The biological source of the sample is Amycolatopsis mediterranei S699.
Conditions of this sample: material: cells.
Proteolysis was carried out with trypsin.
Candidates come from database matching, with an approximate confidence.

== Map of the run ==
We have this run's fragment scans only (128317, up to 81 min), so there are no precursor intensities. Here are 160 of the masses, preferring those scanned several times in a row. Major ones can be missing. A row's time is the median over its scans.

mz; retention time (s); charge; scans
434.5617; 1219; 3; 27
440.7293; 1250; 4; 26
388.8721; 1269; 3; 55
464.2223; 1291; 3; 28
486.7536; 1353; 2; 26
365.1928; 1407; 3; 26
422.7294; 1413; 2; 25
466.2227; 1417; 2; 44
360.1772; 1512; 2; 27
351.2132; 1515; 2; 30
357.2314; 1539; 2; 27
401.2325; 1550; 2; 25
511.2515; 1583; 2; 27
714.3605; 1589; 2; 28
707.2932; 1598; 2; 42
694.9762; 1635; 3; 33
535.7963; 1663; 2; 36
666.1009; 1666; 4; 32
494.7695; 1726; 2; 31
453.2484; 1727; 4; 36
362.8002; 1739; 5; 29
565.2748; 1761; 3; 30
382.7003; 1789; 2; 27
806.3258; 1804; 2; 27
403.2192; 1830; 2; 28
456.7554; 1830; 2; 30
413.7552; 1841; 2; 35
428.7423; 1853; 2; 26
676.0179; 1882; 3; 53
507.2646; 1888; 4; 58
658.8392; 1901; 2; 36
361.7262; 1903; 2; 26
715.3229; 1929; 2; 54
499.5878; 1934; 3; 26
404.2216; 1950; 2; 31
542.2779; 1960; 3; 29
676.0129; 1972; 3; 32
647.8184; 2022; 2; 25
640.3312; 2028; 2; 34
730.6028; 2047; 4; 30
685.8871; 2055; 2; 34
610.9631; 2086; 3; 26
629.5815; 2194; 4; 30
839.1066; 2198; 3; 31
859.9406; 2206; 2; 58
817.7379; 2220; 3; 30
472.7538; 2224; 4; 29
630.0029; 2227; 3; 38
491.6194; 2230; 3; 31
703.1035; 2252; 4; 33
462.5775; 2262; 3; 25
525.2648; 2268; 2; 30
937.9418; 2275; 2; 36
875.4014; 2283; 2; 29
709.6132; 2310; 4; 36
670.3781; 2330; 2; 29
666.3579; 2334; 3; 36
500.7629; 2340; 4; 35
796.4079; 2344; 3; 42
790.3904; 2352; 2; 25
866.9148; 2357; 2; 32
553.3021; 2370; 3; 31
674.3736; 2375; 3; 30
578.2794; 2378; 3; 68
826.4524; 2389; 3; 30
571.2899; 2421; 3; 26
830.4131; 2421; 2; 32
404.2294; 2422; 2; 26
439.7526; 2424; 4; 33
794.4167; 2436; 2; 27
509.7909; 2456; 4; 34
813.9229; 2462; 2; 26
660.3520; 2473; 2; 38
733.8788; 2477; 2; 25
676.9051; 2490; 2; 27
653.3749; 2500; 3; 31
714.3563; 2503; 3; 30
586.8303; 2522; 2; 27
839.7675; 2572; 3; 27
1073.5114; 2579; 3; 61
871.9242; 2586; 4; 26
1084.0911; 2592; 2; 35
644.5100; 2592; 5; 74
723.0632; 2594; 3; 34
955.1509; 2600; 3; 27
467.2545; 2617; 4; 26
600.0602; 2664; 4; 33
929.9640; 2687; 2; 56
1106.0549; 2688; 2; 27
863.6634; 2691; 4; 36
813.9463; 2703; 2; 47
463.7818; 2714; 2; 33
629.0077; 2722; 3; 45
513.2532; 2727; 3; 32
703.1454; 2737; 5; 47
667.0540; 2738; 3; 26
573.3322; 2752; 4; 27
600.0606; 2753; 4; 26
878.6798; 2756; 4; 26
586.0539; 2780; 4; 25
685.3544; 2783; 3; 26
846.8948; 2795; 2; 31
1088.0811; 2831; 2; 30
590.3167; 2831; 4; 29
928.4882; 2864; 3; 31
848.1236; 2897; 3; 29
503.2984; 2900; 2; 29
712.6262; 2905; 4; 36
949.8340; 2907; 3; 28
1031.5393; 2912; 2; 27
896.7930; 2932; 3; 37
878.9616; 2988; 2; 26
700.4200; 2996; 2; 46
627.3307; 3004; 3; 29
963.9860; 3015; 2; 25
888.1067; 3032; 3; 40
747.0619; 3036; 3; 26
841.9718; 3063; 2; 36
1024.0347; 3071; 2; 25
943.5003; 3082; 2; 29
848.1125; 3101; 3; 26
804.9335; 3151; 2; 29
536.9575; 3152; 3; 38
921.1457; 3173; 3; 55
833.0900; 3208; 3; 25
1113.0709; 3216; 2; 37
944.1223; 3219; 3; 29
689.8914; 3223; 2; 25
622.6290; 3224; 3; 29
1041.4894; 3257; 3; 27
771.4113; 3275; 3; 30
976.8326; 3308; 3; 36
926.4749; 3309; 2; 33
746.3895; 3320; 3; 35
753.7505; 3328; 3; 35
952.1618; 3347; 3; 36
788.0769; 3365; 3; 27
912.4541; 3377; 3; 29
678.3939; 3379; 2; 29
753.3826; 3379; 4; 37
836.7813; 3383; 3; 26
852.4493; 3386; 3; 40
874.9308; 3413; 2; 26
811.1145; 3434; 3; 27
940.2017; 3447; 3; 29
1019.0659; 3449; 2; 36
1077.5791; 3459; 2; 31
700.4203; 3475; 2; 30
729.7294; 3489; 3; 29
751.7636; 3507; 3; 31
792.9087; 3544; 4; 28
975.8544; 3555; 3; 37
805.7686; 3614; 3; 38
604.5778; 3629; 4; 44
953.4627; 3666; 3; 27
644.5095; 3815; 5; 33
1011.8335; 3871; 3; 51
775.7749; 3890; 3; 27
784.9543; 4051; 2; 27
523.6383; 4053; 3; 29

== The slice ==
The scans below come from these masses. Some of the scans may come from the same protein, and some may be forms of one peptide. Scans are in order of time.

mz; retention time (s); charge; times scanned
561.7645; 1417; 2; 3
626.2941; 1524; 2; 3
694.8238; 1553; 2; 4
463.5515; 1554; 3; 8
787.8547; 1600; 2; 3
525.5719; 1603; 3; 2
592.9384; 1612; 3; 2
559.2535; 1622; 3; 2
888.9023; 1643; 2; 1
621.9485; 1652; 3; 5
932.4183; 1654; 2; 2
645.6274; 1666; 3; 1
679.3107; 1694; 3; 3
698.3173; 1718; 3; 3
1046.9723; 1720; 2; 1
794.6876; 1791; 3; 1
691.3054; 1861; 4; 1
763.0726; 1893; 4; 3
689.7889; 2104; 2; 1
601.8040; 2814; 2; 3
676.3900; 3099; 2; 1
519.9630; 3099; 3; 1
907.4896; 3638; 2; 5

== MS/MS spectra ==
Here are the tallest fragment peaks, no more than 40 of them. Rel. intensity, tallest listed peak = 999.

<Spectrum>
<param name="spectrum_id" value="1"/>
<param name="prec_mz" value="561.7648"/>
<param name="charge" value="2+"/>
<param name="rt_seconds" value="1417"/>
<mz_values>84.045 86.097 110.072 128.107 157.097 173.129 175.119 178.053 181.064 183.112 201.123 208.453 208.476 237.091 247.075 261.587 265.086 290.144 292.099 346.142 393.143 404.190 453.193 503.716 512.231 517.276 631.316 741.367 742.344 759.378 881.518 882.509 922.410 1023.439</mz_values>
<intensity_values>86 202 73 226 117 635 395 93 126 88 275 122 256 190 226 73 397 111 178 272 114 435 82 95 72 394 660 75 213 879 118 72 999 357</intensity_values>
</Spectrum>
Match: no reliable match

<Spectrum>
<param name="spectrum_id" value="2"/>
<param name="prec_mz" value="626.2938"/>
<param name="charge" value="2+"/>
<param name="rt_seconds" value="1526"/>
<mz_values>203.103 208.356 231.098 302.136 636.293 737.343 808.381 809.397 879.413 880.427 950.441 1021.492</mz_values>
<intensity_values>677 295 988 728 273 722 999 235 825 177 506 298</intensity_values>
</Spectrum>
Match: TEAAAATSDSTAR
Posterior probability: 0.99
Peak identities: 203.103 a2; 231.098 b2; 302.136 b3; 636.293 y6; 737.343 y7; 808.381 y8; 879.413 y9; 1021.492 y11

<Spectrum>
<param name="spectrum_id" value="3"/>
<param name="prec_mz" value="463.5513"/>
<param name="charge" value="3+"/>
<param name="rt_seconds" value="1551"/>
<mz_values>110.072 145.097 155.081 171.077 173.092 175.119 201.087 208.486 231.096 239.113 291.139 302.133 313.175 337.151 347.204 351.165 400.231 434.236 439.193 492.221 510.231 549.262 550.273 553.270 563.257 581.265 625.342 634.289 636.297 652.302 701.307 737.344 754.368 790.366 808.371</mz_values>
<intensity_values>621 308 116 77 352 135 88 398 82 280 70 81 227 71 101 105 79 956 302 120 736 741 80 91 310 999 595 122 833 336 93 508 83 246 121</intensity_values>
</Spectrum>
Compared with scan 2, the neutral mass is about 137.06 Da heavier. Shared peaks include that scan's y6, y7 and y8. Shifted by that mass: that scan's b3 to 439.193 (b4 here).
Match: HTEAAAATSDSTAR
Posterior probability: 0.99
Peak identities: 110.072 imm(H); 145.097 internal-AT-CO; 155.081 internal-AT-H2O; 173.092 internal-AT; 175.119 y1; 201.087 internal-EA; 231.096 internal-TE; 239.113 b2; 291.139 b6(2+); 302.133 internal-TEA; 347.204 y3; 434.236 y4; 439.193 b4; 492.221 b5-H2O; 510.231 b5; 549.262 y5; 553.270 a6; 563.257 b6-H2O; 581.265 b6; 634.289 b7-H2O; 636.297 y6; 652.302 b7; 737.344 y7; 790.366 y8-H2O; 808.371 y8

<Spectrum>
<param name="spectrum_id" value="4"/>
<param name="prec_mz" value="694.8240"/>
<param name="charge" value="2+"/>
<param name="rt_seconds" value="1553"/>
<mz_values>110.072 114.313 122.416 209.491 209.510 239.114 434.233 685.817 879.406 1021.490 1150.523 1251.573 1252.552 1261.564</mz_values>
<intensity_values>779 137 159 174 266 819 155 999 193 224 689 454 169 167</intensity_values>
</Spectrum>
Match: HTEAAAATSDSTAR
Posterior probability: 0.90
Peak identities: 110.072 imm(H); 239.114 b2; 434.233 y4; 685.817 parent-H2O(2+); 879.406 y9; 1021.490 y11; 1150.523 y12; 1251.573 y13

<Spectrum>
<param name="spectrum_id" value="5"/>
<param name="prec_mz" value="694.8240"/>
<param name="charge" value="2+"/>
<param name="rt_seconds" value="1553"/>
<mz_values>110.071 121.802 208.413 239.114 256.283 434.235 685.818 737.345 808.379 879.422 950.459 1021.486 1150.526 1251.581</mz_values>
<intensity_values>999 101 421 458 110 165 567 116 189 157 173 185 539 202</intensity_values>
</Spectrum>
The same precursor as scan 4 and at about the same time. Shared peaks include that scan's b2, y4, y9, y11, y12 and y13.
Match: HTEAAAATSDSTAR
Posterior probability: 0.99
Peak identities: 110.071 imm(H); 239.114 b2; 434.235 y4; 685.818 parent-H2O(2+); 737.345 y7; 808.379 y8; 879.422 y9; 950.459 y10; 1021.486 y11; 1150.526 y12; 1251.581 y13

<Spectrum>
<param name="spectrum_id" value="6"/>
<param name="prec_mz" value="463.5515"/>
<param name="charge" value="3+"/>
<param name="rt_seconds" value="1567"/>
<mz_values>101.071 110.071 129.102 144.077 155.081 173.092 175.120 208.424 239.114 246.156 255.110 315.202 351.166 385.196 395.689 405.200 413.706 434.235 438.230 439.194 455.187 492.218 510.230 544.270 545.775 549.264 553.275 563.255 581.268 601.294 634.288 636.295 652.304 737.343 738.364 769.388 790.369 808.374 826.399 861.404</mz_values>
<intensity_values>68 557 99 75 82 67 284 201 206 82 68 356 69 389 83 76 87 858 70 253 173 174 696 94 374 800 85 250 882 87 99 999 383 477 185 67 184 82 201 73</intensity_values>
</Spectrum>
Same precursor as scan 3 and at about the same time. The peaks in common include scan 3's b6, b7, y1, y4, y5, y6, y7 and y8.
Match: HTEAAAATSDSTAR
Posterior probability: 0.99
Peak identities: 110.071 imm(H); 155.081 internal-AT-H2O; 173.092 internal-AT; 175.120 y1; 239.114 b2; 246.156 y2; 395.689 y8-H2O(2+); 434.235 y4; 439.194 b4; 492.218 b5-H2O; 510.230 b5; 549.264 y5; 553.275 a6; 563.255 b6-H2O; 581.268 b6; 634.288 b7-H2O; 636.295 y6; 652.304 b7; 737.343 y7; 790.369 y8-H2O; 808.374 y8; 861.404 y9-H2O

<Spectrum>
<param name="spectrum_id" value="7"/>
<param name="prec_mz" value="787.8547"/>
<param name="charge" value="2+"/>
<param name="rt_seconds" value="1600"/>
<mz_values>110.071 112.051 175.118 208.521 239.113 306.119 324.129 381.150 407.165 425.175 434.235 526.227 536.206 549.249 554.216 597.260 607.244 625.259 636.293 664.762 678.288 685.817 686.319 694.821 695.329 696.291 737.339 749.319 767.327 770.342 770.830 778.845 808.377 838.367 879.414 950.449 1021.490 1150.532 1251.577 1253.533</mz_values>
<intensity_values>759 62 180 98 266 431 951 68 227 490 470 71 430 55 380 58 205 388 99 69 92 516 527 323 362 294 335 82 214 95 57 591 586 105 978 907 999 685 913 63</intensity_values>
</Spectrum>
Compared with scan 4, the neutral mass is about 186.06 Da heavier. Shared peaks include that scan's y4, y9, y11, y12 and y13. Shifted by that mass: scan 4's b2 to 425.175 (b4 here).
Match: GEHTEAAAATSDSTAR
Posterior probability: 0.99
Peak identities: 110.071 imm(H); 175.118 y1; 239.113 internal-HT; 306.119 b3-H2O; 324.129 b3; 407.165 b4-H2O; 425.175 b4; 434.235 y4; 526.227 a5; 536.206 b5-H2O; 554.216 b5; 597.260 a6; 607.244 b6-H2O; 625.259 b6; 636.293 y6; 678.288 b7-H2O; 685.817 y14-H2O(2+); 686.319 y14-H2O(2+) 13C; 694.821 y14(2+); 695.329 y14(2+) 13C; 696.291 b7; 737.339 y7; 749.319 b8-H2O; 767.327 b8; 778.845 parent-H2O(2+); 808.377 y8; 838.367 b9; 879.414 y9; 950.449 y10; 1021.490 y11; 1150.532 y12; 1251.577 y13

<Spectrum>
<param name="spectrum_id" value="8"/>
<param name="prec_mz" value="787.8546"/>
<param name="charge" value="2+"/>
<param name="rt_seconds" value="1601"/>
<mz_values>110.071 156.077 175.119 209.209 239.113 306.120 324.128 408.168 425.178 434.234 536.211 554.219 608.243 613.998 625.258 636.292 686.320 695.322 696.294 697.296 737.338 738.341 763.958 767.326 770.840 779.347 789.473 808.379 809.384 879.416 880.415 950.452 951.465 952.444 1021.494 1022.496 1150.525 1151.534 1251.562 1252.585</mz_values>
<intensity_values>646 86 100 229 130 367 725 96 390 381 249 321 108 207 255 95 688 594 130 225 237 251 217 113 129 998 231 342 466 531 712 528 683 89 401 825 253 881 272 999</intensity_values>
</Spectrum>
The same precursor as scan 7 and at about the same time. The peaks in common include scan 7's y4, y6, y7, y8, y9, y10, y11 and y12.
Match: GEHTEAAAATSDSTAR
Posterior probability: 0.99
Peak identities: 110.071 imm(H); 175.119 y1; 239.113 internal-HT; 306.120 b3-H2O; 324.128 b3; 425.178 b4; 434.234 y4; 536.211 b5-H2O; 554.219 b5; 625.258 b6; 636.292 y6; 696.294 b7; 737.338 y7; 767.326 b8; 779.347 parent-NH3(2+); 808.379 y8; 879.416 y9; 950.452 y10; 1021.494 y11; 1150.525 y12

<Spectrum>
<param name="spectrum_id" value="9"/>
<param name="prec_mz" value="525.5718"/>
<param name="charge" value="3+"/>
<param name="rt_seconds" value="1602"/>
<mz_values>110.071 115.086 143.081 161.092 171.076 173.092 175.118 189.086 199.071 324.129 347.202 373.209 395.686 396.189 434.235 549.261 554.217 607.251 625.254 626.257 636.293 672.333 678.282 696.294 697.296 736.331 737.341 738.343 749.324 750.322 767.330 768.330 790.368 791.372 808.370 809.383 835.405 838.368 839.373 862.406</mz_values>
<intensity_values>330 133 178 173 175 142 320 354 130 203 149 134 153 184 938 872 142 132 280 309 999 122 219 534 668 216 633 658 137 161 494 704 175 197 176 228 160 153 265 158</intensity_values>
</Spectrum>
The same neutral mass as scan 8, in a different charge state and at about the same time. Shared peaks include that scan's b6, b7, b8, y1, y4, y6, y7 and y8.
Match: GEHTEAAAATSDSTAR
Posterior probability: 0.99
Peak identities: 110.071 imm(H); 115.086 internal-AA-CO; 143.081 internal-AA; 161.092 internal-TS-CO; 171.076 internal-TS-H2O; 173.092 internal-AT; 175.118 y1; 189.086 internal-TS; 324.129 b3; 347.202 y3; 395.686 y8-H2O(2+); 434.235 y4; 549.261 y5; 554.217 b5; 607.251 b6-H2O; 625.254 b6; 636.293 y6; 678.282 b7-H2O; 696.294 b7; 737.341 y7; 749.324 b8-H2O; 767.330 b8; 790.368 y8-H2O; 808.370 y8; 838.368 b9

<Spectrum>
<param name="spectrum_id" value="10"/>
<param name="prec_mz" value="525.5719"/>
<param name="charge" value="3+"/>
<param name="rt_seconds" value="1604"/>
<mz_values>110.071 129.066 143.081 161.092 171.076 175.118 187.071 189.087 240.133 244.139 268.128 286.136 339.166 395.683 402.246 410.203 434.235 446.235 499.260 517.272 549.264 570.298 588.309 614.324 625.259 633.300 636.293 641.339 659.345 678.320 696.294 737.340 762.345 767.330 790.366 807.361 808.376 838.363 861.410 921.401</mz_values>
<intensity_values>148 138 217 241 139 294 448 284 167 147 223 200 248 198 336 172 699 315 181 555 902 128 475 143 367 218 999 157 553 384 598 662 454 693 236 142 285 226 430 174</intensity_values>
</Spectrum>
Same precursor as scan 9 and at about the same time. Shared peaks include scan 9's b8, b9, y1, y4, y5, y6, y7 and y8.
Match: GEHTEAAAATSDSTAR
Posterior probability: 0.99
Peak identities: 110.071 imm(H); 143.081 internal-AA; 161.092 internal-TS-CO; 171.076 internal-TS-H2O; 175.118 y1; 187.071 b2; 189.087 internal-TS; 395.683 y8-H2O(2+); 434.235 y4; 549.264 y5; 625.259 b6; 636.293 y6; 696.294 b7; 737.340 y7; 767.330 b8; 790.366 y8-H2O; 808.376 y8; 838.363 b9; 861.410 y9-H2O; 921.401 b10-H2O

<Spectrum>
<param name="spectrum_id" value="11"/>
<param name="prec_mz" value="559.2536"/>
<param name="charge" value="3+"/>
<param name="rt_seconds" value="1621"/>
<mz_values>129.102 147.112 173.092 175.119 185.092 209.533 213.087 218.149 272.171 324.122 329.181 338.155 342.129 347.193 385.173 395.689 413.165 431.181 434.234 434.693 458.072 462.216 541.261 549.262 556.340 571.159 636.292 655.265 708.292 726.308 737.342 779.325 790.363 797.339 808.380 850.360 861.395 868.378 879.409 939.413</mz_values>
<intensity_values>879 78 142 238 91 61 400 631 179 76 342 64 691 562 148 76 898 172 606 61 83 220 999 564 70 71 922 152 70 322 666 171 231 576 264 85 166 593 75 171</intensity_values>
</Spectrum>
Relative to scan 7, the neutral mass is about 101.04 Da heavier. Shared peaks include that scan's y1, y4, y6, y7, y8 and y9. Shifted by that mass: scan 7's b5 to 655.265 (b6 here), b6 to 726.308 (b7 here), b7 to 797.339 (b8 here), b8 to 868.378 (b9 here), b9 to 939.413 (b10 here).
Match: TGEHTEAAAATSDSTAR
Posterior probability: 0.99
Peak identities: 173.092 internal-AT; 175.119 y1; 395.689 y8-H2O(2+); 434.234 y4; 434.693 b9(2+); 549.262 y5; 636.292 y6; 655.265 b6; 708.292 b7-H2O; 726.308 b7; 737.342 y7; 779.325 b8-H2O; 790.363 y8-H2O; 797.339 b8; 808.380 y8; 850.360 b9-H2O; 861.395 y9-H2O; 868.378 b9; 879.409 y9; 939.413 b10

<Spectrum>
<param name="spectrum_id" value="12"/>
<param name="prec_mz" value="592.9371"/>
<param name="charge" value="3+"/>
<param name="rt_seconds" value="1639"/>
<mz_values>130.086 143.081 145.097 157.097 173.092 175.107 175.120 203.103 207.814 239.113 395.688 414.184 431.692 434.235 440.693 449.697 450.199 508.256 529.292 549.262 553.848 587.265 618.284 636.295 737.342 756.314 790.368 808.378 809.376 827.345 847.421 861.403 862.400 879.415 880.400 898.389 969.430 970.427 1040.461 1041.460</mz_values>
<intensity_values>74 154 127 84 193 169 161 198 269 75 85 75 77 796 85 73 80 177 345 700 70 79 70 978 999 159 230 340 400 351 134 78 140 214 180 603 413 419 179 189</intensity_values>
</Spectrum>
Compared with scan 11, this peptide measures about 101.05 Da heavier. Shared peaks include that scan's y1, y4, y5, y6, y7, y8 and y9. Shifted by that mass: scan 11's b6 to 756.314 (b7 here), b7 to 827.345 (b8 here), b8 to 898.389 (b9 here), b9 to 969.430 (b10 here), b10 to 1040.461 (b11 here).
Match: TTGEHTEAAAATSDSTAR
Posterior probability: 0.99
Peak identities: 143.081 internal-AA; 145.097 internal-AT-CO; 173.092 internal-AT; 175.107 a2; 175.120 y1; 203.103 b2; 239.113 internal-HT; 395.688 y8-H2O(2+); 414.184 b8(2+); 434.235 y4; 440.693 b9-H2O(2+); 449.697 b9(2+); 450.199 b9(2+) 13C; 549.262 y5; 587.265 parent-NH3(3+); 618.284 y6-H2O; 636.295 y6; 737.342 y7; 756.314 b7; 790.368 y8-H2O; 808.378 y8; 827.345 b8; 861.403 y9-H2O; 879.415 y9; 898.389 b9; 969.430 b10; 970.427 b10 13C; 1040.461 b11; 1041.460 b11 13C

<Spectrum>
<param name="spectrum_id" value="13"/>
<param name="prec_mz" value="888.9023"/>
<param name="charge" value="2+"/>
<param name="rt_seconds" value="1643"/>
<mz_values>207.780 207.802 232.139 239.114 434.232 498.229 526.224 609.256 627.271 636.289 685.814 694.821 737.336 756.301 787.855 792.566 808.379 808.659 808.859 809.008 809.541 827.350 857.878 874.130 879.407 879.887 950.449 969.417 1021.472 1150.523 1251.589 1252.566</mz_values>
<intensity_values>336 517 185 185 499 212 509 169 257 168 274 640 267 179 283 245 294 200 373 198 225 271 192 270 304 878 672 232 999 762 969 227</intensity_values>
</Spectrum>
The same neutral mass as scan 12, at another charge and at about the same time. The peaks in common include that scan's b7, b8, b10, y4, y6, y7, y8 and y9.
Match: TTGEHTEAAAATSDSTAR
Posterior probability: 0.99
Peak identities: 239.114 internal-HT; 434.232 y4; 498.229 a5; 526.224 b5; 609.256 b6-H2O; 627.271 b6; 636.289 y6; 685.814 y14-H2O(2+); 694.821 y14(2+); 737.336 y7; 756.301 b7; 787.855 y16(2+); 808.379 y8; 827.350 b8; 879.407 y9; 879.887 parent-H2O(2+); 950.449 y10; 969.417 b10; 1021.472 y11; 1150.523 y12; 1251.589 y13

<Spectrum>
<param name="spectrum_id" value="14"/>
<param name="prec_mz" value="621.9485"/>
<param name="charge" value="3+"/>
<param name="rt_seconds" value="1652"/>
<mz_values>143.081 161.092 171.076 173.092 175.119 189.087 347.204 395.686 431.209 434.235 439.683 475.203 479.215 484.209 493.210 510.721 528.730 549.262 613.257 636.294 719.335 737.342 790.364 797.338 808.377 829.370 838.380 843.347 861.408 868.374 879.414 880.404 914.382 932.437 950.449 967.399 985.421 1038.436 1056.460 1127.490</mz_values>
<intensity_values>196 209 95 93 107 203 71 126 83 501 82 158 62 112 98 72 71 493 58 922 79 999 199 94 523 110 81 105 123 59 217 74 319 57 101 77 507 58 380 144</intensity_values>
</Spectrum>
Compared with scan 13, this peptide measures about 87.03 Da heavier. Recurring here: that scan's y4, y6, y7, y8, y9 and y10. Shifted by that mass: scan 13's b5 to 613.257 (b6 here), b7 to 843.347 (b8 here), b8 to 914.382 (b9 here), b10 to 1056.460 (b11 here).
Match: STTGEHTEAAAATSDSTAR
Posterior probability: 0.99
Peak identities: 143.081 internal-AA; 161.092 a2; 171.076 b2-H2O; 173.092 internal-AT; 175.119 y1; 189.087 b2; 347.204 y3; 395.686 y8-H2O(2+); 431.209 y9-H2O(2+); 434.235 y4; 484.209 b10-H2O(2+); 493.210 b10(2+); 528.730 b11(2+); 549.262 y5; 613.257 b6; 636.294 y6; 719.335 y7-H2O; 737.342 y7; 790.364 y8-H2O; 808.377 y8; 829.370 y17-H2O(2+); 838.380 y17(2+); 843.347 b8; 861.408 y9-H2O; 879.414 y9; 914.382 b9; 932.437 y10-H2O; 950.449 y10; 985.421 b10; 1056.460 b11; 1127.490 b12

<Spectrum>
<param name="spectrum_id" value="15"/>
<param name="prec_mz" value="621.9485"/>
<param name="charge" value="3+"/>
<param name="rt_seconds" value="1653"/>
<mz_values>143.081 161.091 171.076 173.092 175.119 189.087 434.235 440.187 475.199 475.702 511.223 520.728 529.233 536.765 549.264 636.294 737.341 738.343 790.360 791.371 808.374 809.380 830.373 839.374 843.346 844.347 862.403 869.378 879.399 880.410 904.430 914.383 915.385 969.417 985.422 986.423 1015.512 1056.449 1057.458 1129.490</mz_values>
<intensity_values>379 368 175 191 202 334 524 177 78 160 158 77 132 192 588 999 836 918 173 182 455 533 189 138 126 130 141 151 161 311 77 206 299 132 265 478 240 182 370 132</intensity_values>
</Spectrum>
Same precursor as scan 14 and at about the same time. Shared peaks include that scan's b10, b11, y1, y4, y5, y6, y7 and y8.
Match: STTGEHTEAAAATSDSTAR
Posterior probability: 0.99
Peak identities: 143.081 internal-AA; 161.091 a2; 171.076 b2-H2O; 173.092 internal-AT; 175.119 y1; 189.087 b2; 434.235 y4; 549.264 y5; 636.294 y6; 737.341 y7; 790.360 y8-H2O; 808.374 y8; 843.346 b8; 844.347 b8 13C; 914.383 b9; 985.422 b10; 1056.449 b11

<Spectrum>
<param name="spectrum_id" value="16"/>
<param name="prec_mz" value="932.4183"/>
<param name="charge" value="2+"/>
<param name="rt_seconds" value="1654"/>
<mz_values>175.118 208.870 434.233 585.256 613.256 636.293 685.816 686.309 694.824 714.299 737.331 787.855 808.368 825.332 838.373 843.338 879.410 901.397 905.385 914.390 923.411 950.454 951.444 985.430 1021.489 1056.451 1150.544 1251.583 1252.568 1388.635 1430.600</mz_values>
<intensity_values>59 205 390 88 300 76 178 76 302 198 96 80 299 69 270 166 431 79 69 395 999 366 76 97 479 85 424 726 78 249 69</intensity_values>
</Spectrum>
Same neutral mass as scan 14, in a different charge state and at about the same time. Recurring here: that scan's y1, y4, y6, y7, y8, y9, y10 and y17(2+).
Match: STTGEHTEAAAATSDSTAR
Posterior probability: 0.99
Peak identities: 175.118 y1; 434.233 y4; 613.256 b6; 636.293 y6; 685.816 y14-H2O(2+); 686.309 y14-NH3(2+); 694.824 y14(2+); 714.299 b7; 737.331 y7; 787.855 y16(2+); 808.368 y8; 825.332 b8-H2O; 838.373 y17(2+); 843.338 b8; 879.410 y9; 914.390 b9; 923.411 parent-H2O(2+); 950.454 y10; 985.430 b10; 1021.489 y11; 1056.451 b11; 1150.544 y12; 1251.583 y13; 1388.635 y14; 1430.600 b15

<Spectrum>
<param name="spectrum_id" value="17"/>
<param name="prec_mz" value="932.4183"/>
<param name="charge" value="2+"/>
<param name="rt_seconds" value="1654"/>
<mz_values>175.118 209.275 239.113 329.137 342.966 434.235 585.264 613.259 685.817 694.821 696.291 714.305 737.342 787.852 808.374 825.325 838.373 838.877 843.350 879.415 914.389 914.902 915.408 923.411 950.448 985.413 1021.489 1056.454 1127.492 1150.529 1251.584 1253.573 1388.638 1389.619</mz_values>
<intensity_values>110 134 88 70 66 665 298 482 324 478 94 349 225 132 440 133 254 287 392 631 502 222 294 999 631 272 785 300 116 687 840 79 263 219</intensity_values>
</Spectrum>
Same precursor as scan 16 and at about the same time. The peaks in common include that scan's y10, y11, y12, y13, y14, y14(2+), y16(2+) and y17(2+).
Match: STTGEHTEAAAATSDSTAR
Posterior probability: 0.99
Peak identities: 175.118 y1; 239.113 internal-HT; 434.235 y4; 585.264 a6; 613.259 b6; 685.817 y14-H2O(2+); 694.821 y14(2+); 696.291 b7-H2O; 714.305 b7; 737.342 y7; 787.852 y16(2+); 808.374 y8; 825.325 b8-H2O; 838.373 y17(2+); 838.877 y17(2+) 13C; 843.350 b8; 879.415 y9; 914.389 b9; 923.411 parent-H2O(2+); 950.448 y10; 985.413 b10; 1021.489 y11; 1056.454 b11; 1127.492 b12; 1150.529 y12; 1251.584 y13; 1388.638 y14

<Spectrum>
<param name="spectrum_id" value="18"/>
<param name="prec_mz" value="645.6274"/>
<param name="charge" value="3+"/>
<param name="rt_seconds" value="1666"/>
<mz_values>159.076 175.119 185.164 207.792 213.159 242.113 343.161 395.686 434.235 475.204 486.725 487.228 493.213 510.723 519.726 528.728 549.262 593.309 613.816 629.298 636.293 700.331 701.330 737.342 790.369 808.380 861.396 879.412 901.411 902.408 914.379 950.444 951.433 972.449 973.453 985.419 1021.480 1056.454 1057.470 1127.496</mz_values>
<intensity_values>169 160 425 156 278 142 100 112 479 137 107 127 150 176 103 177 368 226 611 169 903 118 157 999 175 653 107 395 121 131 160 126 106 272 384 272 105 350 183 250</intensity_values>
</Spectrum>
Relative to scan 14, this peptide measures about 71.04 Da heavier. Shared peaks include that scan's y1, y4, y5, y6, y7, y8, y9 and y10. Moved by the same mass, divided by the ion's charge: that scan's b8 to 914.379 (b9 here), b9 to 985.419 (b10 here), b10 to 1056.454 (b11 here), b10(2+) to 528.728 (b11(2+) here), b11 to 1127.496 (b12 here).
Match: ASTTGEHTEAAAATSDSTAR
Posterior probability: 0.99
Peak identities: 159.076 b2; 175.119 y1; 242.113 b3-H2O; 343.161 b4-H2O; 395.686 y8-H2O(2+); 434.235 y4; 493.213 b10(2+); 519.726 b11-H2O(2+); 528.728 b11(2+); 549.262 y5; 636.293 y6; 737.342 y7; 790.369 y8-H2O; 808.380 y8; 861.396 y9-H2O; 879.412 y9; 914.379 b9; 950.444 y10; 985.419 b10; 1021.480 y11; 1056.454 b11; 1127.496 b12

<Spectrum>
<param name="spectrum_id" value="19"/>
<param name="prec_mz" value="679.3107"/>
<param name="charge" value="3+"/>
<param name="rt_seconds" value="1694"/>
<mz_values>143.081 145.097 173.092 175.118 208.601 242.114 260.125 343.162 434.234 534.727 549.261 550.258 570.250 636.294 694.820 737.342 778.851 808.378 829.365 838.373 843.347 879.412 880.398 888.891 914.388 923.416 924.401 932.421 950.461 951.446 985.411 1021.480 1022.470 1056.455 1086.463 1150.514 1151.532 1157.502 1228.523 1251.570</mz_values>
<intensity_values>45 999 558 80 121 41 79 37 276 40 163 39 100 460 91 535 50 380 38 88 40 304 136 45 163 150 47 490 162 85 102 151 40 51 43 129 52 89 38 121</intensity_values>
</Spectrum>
Compared with scan 18, the neutral mass is about 101.05 Da heavier. Recurring here: scan 18's y4, y5, y6, y7, y8, y9, y10 and y11. Moved by the same mass: that scan's b2 to 260.125 (b3 here), b10 to 1086.463 (b11 here), b11 to 1157.502 (b12 here), b12 to 1228.523 (b13 here).
Match: TASTTGEHTEAAAATSDSTAR
Posterior probability: 0.99
Peak identities: 143.081 internal-AA; 145.097 a2; 173.092 b2; 175.118 y1; 242.114 b3-H2O; 260.125 b3; 343.162 b4-H2O; 434.234 y4; 534.727 b11-H2O(2+); 549.261 y5; 570.250 b12-H2O(2+); 636.294 y6; 694.820 y14(2+); 737.342 y7; 778.851 y16-H2O(2+); 808.378 y8; 829.365 y17-H2O(2+); 838.373 y17(2+); 879.412 y9; 880.398 y18-NH3(2+); 888.891 y18(2+); 923.416 y19-H2O(2+); 932.421 y19(2+); 950.461 y10; 1021.480 y11; 1086.463 b11; 1150.514 y12; 1157.502 b12; 1228.523 b13; 1251.570 y13

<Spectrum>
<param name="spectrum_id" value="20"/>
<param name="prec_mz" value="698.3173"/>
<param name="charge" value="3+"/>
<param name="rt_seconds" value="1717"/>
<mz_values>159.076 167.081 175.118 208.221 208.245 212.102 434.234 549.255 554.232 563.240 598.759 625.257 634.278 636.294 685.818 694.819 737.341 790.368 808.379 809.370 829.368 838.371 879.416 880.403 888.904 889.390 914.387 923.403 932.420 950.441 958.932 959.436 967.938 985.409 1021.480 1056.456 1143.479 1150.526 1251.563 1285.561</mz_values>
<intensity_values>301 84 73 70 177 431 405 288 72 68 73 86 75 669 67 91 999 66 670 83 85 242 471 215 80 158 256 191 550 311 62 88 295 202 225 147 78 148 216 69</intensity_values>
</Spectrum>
Relative to scan 19, the neutral mass is about 57.02 Da heavier. Shared peaks include scan 19's y10, y11, y12, y13, y14(2+), y17(2+), y18(2+) and y19(2+). Moved by the same mass: that scan's b11 to 1143.479 (b12 here), b13 to 1285.561 (b14 here).
Match: GTASTTGEHTEAAAATSDSTAR
Posterior probability: 0.99
Peak identities: 159.076 b2; 175.118 y1; 212.102 b3-H2O; 434.234 y4; 549.255 y5; 563.240 b12-H2O(2+); 598.759 b13-H2O(2+); 634.278 b14-H2O(2+); 636.294 y6; 685.818 y14-H2O(2+); 694.819 y14(2+); 737.341 y7; 790.368 y8-H2O; 808.379 y8; 829.368 y17-H2O(2+); 838.371 y17(2+); 879.416 y9; 880.403 y18-NH3(2+); 888.904 y18(2+); 923.403 y19-H2O(2+); 932.420 y19(2+); 950.441 y10; 958.932 y20-H2O(2+); 959.436 y20-NH3(2+); 967.938 y20(2+); 1021.480 y11; 1143.479 b12; 1150.526 y12; 1251.563 y13; 1285.561 b14

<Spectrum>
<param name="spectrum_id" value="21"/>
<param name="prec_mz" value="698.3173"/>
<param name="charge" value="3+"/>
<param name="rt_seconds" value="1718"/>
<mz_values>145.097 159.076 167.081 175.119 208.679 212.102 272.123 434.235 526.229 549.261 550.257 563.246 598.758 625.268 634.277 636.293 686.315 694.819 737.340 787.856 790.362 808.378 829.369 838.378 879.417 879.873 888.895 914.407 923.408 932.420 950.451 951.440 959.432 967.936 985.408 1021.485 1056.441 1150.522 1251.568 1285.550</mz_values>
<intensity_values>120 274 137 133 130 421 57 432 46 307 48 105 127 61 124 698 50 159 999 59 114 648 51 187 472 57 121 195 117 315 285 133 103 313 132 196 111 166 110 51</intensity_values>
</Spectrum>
The same precursor as scan 20 and at about the same time. The peaks in common include scan 20's y11, y12, y13, y14(2+), y17(2+), y18(2+), y19(2+) and y20(2+).
Match: GTASTTGEHTEAAAATSDSTAR
Posterior probability: 0.99
Peak identities: 159.076 b2; 175.119 y1; 212.102 b3-H2O; 272.123 internal-EAA; 434.235 y4; 549.261 y5; 563.246 b12-H2O(2+); 598.758 b13-H2O(2+); 634.277 b14-H2O(2+); 636.293 y6; 686.315 y14-NH3(2+); 694.819 y14(2+); 737.340 y7; 787.856 y16(2+); 790.362 y8-H2O; 808.378 y8; 829.369 y17-H2O(2+); 838.378 y17(2+); 879.417 y9; 888.895 y18(2+); 923.408 y19-H2O(2+); 932.420 y19(2+); 950.451 y10; 967.936 y20(2+); 1021.485 y11; 1150.522 y12; 1251.568 y13

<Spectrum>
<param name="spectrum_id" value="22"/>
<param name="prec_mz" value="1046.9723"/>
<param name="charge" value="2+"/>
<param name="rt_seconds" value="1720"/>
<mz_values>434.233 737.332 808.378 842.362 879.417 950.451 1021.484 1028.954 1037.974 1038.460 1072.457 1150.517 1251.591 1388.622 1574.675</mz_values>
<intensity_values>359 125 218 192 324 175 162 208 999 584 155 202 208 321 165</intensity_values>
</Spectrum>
Same neutral mass as scan 20, at another charge and at about the same time. Shared peaks include that scan's y4, y7, y8, y9, y10, y11 and y12.
Match: GTASTTGEHTEAAAATSDSTAR
Posterior probability: 0.90
Peak identities: 434.233 y4; 737.332 y7; 808.378 y8; 842.362 b9; 879.417 y9; 950.451 y10; 1021.484 y11; 1037.974 parent-H2O(2+); 1038.460 parent-NH3(2+); 1072.457 b11; 1150.517 y12; 1251.591 y13; 1388.622 y14; 1574.675 y16

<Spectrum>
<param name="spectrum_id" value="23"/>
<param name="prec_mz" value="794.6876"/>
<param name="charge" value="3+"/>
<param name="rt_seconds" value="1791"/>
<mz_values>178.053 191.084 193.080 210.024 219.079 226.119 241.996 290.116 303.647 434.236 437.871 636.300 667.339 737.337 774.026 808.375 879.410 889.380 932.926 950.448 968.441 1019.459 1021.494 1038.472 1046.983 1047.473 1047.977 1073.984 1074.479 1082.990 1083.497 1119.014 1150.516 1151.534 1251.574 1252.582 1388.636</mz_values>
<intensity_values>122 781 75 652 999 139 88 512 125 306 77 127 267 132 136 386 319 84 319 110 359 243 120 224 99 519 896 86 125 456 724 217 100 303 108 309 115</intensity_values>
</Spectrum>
Compared with scan 20, this peptide measures about 289.11 Da heavier. Recurring here: that scan's y6, y7, y8, y9, y10, y11, y12 and y13.
Match: M(ox)AAGTASTTGEHTEAAAATSDSTAR
Posterior probability: 0.99
Peak identities: 191.084 a2; 219.079 b2; 226.119 b3-CH4SO; 290.116 b3; 434.236 y4; 636.300 y6; 737.337 y7; 808.375 y8; 879.410 y9; 950.448 y10; 1021.494 y11; 1046.983 y22(2+); 1073.984 y23-NH3(2+); 1074.479 y23-NH3(2+) 13C; 1150.516 y12; 1251.574 y13; 1388.636 y14

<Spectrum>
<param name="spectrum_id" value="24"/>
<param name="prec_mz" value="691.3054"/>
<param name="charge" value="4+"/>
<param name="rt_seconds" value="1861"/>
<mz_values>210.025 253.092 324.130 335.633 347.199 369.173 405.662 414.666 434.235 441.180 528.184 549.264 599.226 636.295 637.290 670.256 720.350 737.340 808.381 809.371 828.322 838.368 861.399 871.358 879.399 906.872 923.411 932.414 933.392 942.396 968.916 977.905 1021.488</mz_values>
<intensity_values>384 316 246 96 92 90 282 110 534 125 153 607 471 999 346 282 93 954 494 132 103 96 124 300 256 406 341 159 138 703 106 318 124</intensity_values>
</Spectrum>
Against scan 23, the neutral mass is about 380.15 Da heavier. Recurring here: scan 23's y4, y6, y7, y8 and y11. Shifted by that mass: scan 23's b2 to 599.226 (b6 here), b3 to 670.256 (b7 here).
Match: DHAGM(ox)AAGTASTTGEHTEAAAATSDSTAR
Posterior probability: 0.99
Peak identities: 253.092 b2; 324.130 b3; 335.633 b7(2+); 347.199 y3; 369.173 y7(2+); 405.662 b9-H2O(2+); 414.666 b9(2+); 434.235 y4; 441.180 b10-H2O(2+); 528.184 b5; 549.264 y5; 599.226 b6; 636.295 y6; 670.256 b7; 737.340 y7; 808.381 y8; 828.322 b9; 838.368 y17(2+); 861.399 y9-H2O; 871.358 b18(2+); 906.872 b19(2+); 923.411 y19-H2O(2+); 932.414 y19(2+); 933.392 b20-H2O(2+); 942.396 b20(2+); 968.916 b21-H2O(2+); 977.905 b21(2+); 1021.488 y11

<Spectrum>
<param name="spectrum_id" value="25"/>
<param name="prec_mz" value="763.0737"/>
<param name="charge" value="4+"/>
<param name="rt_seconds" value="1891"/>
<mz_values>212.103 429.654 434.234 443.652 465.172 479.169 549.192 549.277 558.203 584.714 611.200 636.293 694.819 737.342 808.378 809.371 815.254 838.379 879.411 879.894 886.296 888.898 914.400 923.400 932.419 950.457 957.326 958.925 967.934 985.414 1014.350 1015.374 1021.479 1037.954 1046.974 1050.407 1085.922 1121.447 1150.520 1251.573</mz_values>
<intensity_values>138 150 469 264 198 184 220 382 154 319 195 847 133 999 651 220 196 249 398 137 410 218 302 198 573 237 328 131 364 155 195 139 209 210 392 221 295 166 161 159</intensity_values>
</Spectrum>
Against scan 24, the neutral mass is about 287.07 Da heavier. Shared peaks include that scan's y4, y6, y7, y8, y11, y17(2+) and y19(2+). Moved by the same mass, divided by the ion's charge: that scan's b3 to 611.200 (b6 here), b5 to 815.254 (b8 here), b6 to 886.296 (b9 here), b7 to 957.326 (b10 here), b7(2+) to 479.169 (b10(2+) here).
Match: GDDDHAGM(ox)AAGTASTTGEHTEAAAATSDSTAR
Posterior probability: 0.99
Peak identities: 434.234 y4; 443.652 b9(2+); 479.169 b10(2+); 549.192 b12-H2O(2+); 558.203 b12(2+); 584.714 b13-H2O(2+); 611.200 b6; 636.293 y6; 694.819 y14(2+); 737.342 y7; 808.378 y8; 815.254 b8; 838.379 y17(2+); 879.411 y9; 879.894 y18-H2O(2+); 886.296 b9; 888.898 y18(2+); 923.400 y19-H2O(2+); 932.419 y19(2+); 950.457 y10; 957.326 b10; 958.925 y20-H2O(2+); 967.934 y20(2+); 1014.350 b11; 1021.479 y11; 1037.954 y22-H2O(2+); 1046.974 y22(2+); 1050.407 b22(2+); 1085.922 b23(2+); 1121.447 b24(2+); 1150.520 y12; 1251.573 y13

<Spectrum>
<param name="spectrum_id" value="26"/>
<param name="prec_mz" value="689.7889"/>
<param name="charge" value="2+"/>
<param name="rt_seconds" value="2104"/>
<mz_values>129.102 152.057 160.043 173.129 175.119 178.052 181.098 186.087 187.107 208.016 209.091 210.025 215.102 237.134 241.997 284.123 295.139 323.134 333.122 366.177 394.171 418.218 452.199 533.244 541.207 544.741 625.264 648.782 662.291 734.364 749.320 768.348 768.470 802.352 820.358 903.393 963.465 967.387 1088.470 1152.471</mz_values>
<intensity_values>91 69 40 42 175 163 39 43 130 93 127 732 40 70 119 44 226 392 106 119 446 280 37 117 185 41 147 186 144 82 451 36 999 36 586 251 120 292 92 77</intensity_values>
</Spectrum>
Match: EPGGAM(ox)ASEDGWR
Posterior probability: 0.99
Peak identities: 175.119 y1; 186.087 internal-GGA; 209.091 b2-H2O; 284.123 b3; 323.134 b4-H2O; 333.122 internal-GGAM(ox); 394.171 b5-H2O; 418.218 y3; 533.244 y4; 541.207 b6-H2O; 625.264 y12(2+); 662.291 y5; 749.320 y6; 802.352 y7-H2O; 820.358 y7; 903.393 y8-CH4SO; 967.387 y8; 1088.470 y11-CH4SO; 1152.471 y11

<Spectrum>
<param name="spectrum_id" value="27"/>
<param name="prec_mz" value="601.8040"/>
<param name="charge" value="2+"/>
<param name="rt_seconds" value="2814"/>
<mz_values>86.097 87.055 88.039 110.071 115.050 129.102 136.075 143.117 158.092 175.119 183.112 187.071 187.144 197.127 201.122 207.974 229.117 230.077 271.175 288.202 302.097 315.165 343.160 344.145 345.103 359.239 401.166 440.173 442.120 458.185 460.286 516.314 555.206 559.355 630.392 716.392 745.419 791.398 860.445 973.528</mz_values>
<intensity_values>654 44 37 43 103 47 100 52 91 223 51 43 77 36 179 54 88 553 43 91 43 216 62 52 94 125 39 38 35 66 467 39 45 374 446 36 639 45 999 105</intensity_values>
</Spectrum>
Match: GGDLDDAVTALR
Posterior probability: 0.99
Peak identities: 86.097 imm(L/I); 87.055 a2; 88.039 imm(D); 115.050 b2; 158.092 y1-NH3; 175.119 y1; 183.112 internal-VT-H2O; 187.071 internal-DA; 201.122 internal-VT; 229.117 internal-DL; 230.077 b3; 271.175 y2-NH3; 288.202 y2; 302.097 internal-DDA; 315.165 a4; 343.160 b4; 344.145 internal-DLD; 359.239 y3; 401.166 internal-GDLD; 440.173 b5-H2O; 458.185 b5; 460.286 y4; 555.206 b6-H2O; 559.355 y5; 630.392 y6; 745.419 y7; 860.445 y8; 973.528 y9

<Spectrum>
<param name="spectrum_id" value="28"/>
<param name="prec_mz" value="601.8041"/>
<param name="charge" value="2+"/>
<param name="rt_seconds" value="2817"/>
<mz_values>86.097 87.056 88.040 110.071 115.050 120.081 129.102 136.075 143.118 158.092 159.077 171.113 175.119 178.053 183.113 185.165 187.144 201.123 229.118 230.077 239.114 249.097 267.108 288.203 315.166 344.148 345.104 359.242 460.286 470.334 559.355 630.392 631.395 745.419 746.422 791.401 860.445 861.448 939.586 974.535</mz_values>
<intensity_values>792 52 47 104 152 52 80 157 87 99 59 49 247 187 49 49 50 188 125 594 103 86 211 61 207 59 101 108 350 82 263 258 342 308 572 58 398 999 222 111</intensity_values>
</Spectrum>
Same precursor as scan 27 and at about the same time. The peaks in common include that scan's y1, y2, y3, y4, y5, y6, y7 and y8.
Match: GGDLDDAVTALR
Posterior probability: 0.99
Peak identities: 86.097 imm(L/I); 87.056 a2; 88.040 imm(D); 115.050 b2; 143.118 internal-AV-CO; 158.092 y1-NH3; 171.113 internal-AV; 175.119 y1; 183.113 internal-VT-H2O; 201.123 internal-VT; 229.118 internal-DL; 230.077 b3; 288.203 y2; 359.242 y3; 460.286 y4; 559.355 y5; 630.392 y6; 745.419 y7; 860.445 y8

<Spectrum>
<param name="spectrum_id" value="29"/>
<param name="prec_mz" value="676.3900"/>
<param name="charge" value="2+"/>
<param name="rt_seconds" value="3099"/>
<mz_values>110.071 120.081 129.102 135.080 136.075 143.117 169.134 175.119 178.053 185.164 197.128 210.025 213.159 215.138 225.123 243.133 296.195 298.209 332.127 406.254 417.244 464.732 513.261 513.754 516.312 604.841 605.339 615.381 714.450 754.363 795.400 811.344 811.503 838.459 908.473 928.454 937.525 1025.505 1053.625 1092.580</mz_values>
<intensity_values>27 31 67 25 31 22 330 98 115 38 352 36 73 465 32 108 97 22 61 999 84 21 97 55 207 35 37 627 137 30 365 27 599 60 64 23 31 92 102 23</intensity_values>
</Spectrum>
Match: not identified

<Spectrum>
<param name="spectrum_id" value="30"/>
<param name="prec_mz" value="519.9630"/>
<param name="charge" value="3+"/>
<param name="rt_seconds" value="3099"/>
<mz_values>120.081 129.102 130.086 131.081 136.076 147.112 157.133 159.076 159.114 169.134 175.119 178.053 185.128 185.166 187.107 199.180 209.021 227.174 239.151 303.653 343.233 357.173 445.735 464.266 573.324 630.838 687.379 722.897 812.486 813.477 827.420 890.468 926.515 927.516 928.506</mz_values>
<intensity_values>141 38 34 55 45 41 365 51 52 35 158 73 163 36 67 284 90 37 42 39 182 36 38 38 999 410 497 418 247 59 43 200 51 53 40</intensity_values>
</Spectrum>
Match: LAIDVRPGEYAVVR
Posterior probability: 0.90
Peak identities: 136.076 imm(Y); 157.133 a2; 175.119 y1; 185.128 b2; 445.735 y8(2+); 573.324 y10(2+); 630.838 y11(2+); 687.379 y12(2+); 722.897 y13(2+); 890.468 y8

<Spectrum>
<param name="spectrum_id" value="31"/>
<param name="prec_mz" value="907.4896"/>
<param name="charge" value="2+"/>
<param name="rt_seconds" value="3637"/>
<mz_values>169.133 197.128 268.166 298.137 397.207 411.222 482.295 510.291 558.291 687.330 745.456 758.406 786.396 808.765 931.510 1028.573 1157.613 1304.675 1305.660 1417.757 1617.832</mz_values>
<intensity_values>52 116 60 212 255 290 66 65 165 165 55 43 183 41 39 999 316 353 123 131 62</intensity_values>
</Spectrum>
Match: VPAELFEPGEALVSVTR
Posterior probability: 0.99
Peak identities: 169.133 a2; 197.128 b2; 268.166 b3; 298.137 internal-PAE; 397.207 b4; 411.222 internal-PAEL; 482.295 a5; 510.291 b5; 558.291 internal-PAELF; 687.330 internal-PAELFE; 745.456 y7; 758.406 a7; 786.396 b7; 931.510 y9; 1028.573 y10; 1157.613 y11; 1304.675 y12; 1417.757 y13; 1617.832 y15

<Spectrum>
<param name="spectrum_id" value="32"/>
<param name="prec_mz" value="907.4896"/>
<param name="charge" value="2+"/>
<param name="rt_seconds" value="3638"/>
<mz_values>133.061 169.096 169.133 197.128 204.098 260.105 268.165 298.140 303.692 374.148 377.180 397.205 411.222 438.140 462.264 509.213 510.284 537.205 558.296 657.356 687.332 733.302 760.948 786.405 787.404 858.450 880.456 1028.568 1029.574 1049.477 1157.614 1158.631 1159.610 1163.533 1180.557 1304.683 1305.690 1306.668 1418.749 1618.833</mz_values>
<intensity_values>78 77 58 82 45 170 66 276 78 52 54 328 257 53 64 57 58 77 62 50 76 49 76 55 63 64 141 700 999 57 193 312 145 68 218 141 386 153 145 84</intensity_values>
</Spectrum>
Same precursor as scan 31 and at about the same time. Shared peaks include scan 31's b2, b3, b4, b5, b7, y10, y11 and y12.
Match: VPAELFEPGEALVSVTR
Posterior probability: 0.90
Peak identities: 169.133 a2; 197.128 b2; 268.165 b3; 298.140 internal-PAE; 397.205 b4; 411.222 internal-PAEL; 462.264 y4; 510.284 b5; 657.356 b6; 687.332 internal-PAELFE; 786.405 b7; 1028.568 y10; 1157.614 y11; 1304.683 y12

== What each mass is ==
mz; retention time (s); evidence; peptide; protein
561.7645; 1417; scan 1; unassigned; -
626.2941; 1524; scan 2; TEAAAATSDSTAR; YncI copper-binding domain-containing protein (A0A9R0NQ68)
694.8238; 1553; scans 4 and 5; HTEAAAATSDSTAR; YncI copper-binding domain-containing protein (A0A9R0NQ68)
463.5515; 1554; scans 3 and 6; HTEAAAATSDSTAR; YncI copper-binding domain-containing protein (A0A9R0NQ68)
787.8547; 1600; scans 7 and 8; GEHTEAAAATSDSTAR; YncI copper-binding domain-containing protein (A0A9R0NQ68)
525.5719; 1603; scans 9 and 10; GEHTEAAAATSDSTAR; YncI copper-binding domain-containing protein (A0A9R0NQ68)
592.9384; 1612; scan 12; TTGEHTEAAAATSDSTAR; YncI copper-binding domain-containing protein (A0A9R0NQ68)
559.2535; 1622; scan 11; TGEHTEAAAATSDSTAR; YncI copper-binding domain-containing protein (A0A9R0NQ68)
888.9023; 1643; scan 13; TTGEHTEAAAATSDSTAR; YncI copper-binding domain-containing protein (A0A9R0NQ68)
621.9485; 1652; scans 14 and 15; STTGEHTEAAAATSDSTAR; YncI copper-binding domain-containing protein (A0A9R0NQ68)
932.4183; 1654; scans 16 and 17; STTGEHTEAAAATSDSTAR; YncI copper-binding domain-containing protein (A0A9R0NQ68)
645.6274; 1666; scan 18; ASTTGEHTEAAAATSDSTAR; YncI copper-binding domain-containing protein (A0A9R0NQ68)
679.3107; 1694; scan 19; TASTTGEHTEAAAATSDSTAR; YncI copper-binding domain-containing protein (A0A9R0NQ68)
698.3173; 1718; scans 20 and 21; GTASTTGEHTEAAAATSDSTAR; YncI copper-binding domain-containing protein (A0A9R0NQ68)
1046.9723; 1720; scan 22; GTASTTGEHTEAAAATSDSTAR; YncI copper-binding domain-containing protein (A0A9R0NQ68)
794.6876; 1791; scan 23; M(ox)AAGTASTTGEHTEAAAATSDSTAR; YncI copper-binding domain-containing protein (A0A9R0NQ68)
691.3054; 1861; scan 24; DHAGM(ox)AAGTASTTGEHTEAAAATSDSTAR; YncI copper-binding domain-containing protein (A0A9R0NQ68)
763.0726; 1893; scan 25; GDDDHAGM(ox)AAGTASTTGEHTEAAAATSDSTAR; YncI copper-binding domain-containing protein (A0A9R0NQ68)
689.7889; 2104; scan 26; EPGGAM(ox)ASEDGWR; Uncharacterized protein (A0A9R0UBJ6)
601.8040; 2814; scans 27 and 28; GGDLDDAVTALR; Uncharacterized protein (A0A9R0UBJ6)
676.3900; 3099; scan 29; unassigned; -
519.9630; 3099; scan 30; LAIDVRPGEYAVVR; Uncharacterized protein (A0A9R0UBJ6)
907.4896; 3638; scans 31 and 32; VPAELFEPGEALVSVTR; Uncharacterized protein (A0A9R0UBJ6)

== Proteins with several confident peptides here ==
- Scans 2, 3, 4, 5, 6, 7, 8, 9, 10, 11, 12, 13, 14, 15, 16, 17, 18, 19, 20, 21, 22, 23, 24 and 25: 12 peptides of YncI copper-binding domain-containing protein (RAM_00475, A0A9R0NQ68). These scans cover residues 189-220 of its 255 residues.
- Scans 26, 27, 28, 30, 31 and 32: 4 peptides of Uncharacterized protein (RAM_32330, A0A9R0UBJ6). These scans cover residues 4-17, 24-40, 54-66 and 111-122 of its 131 residues.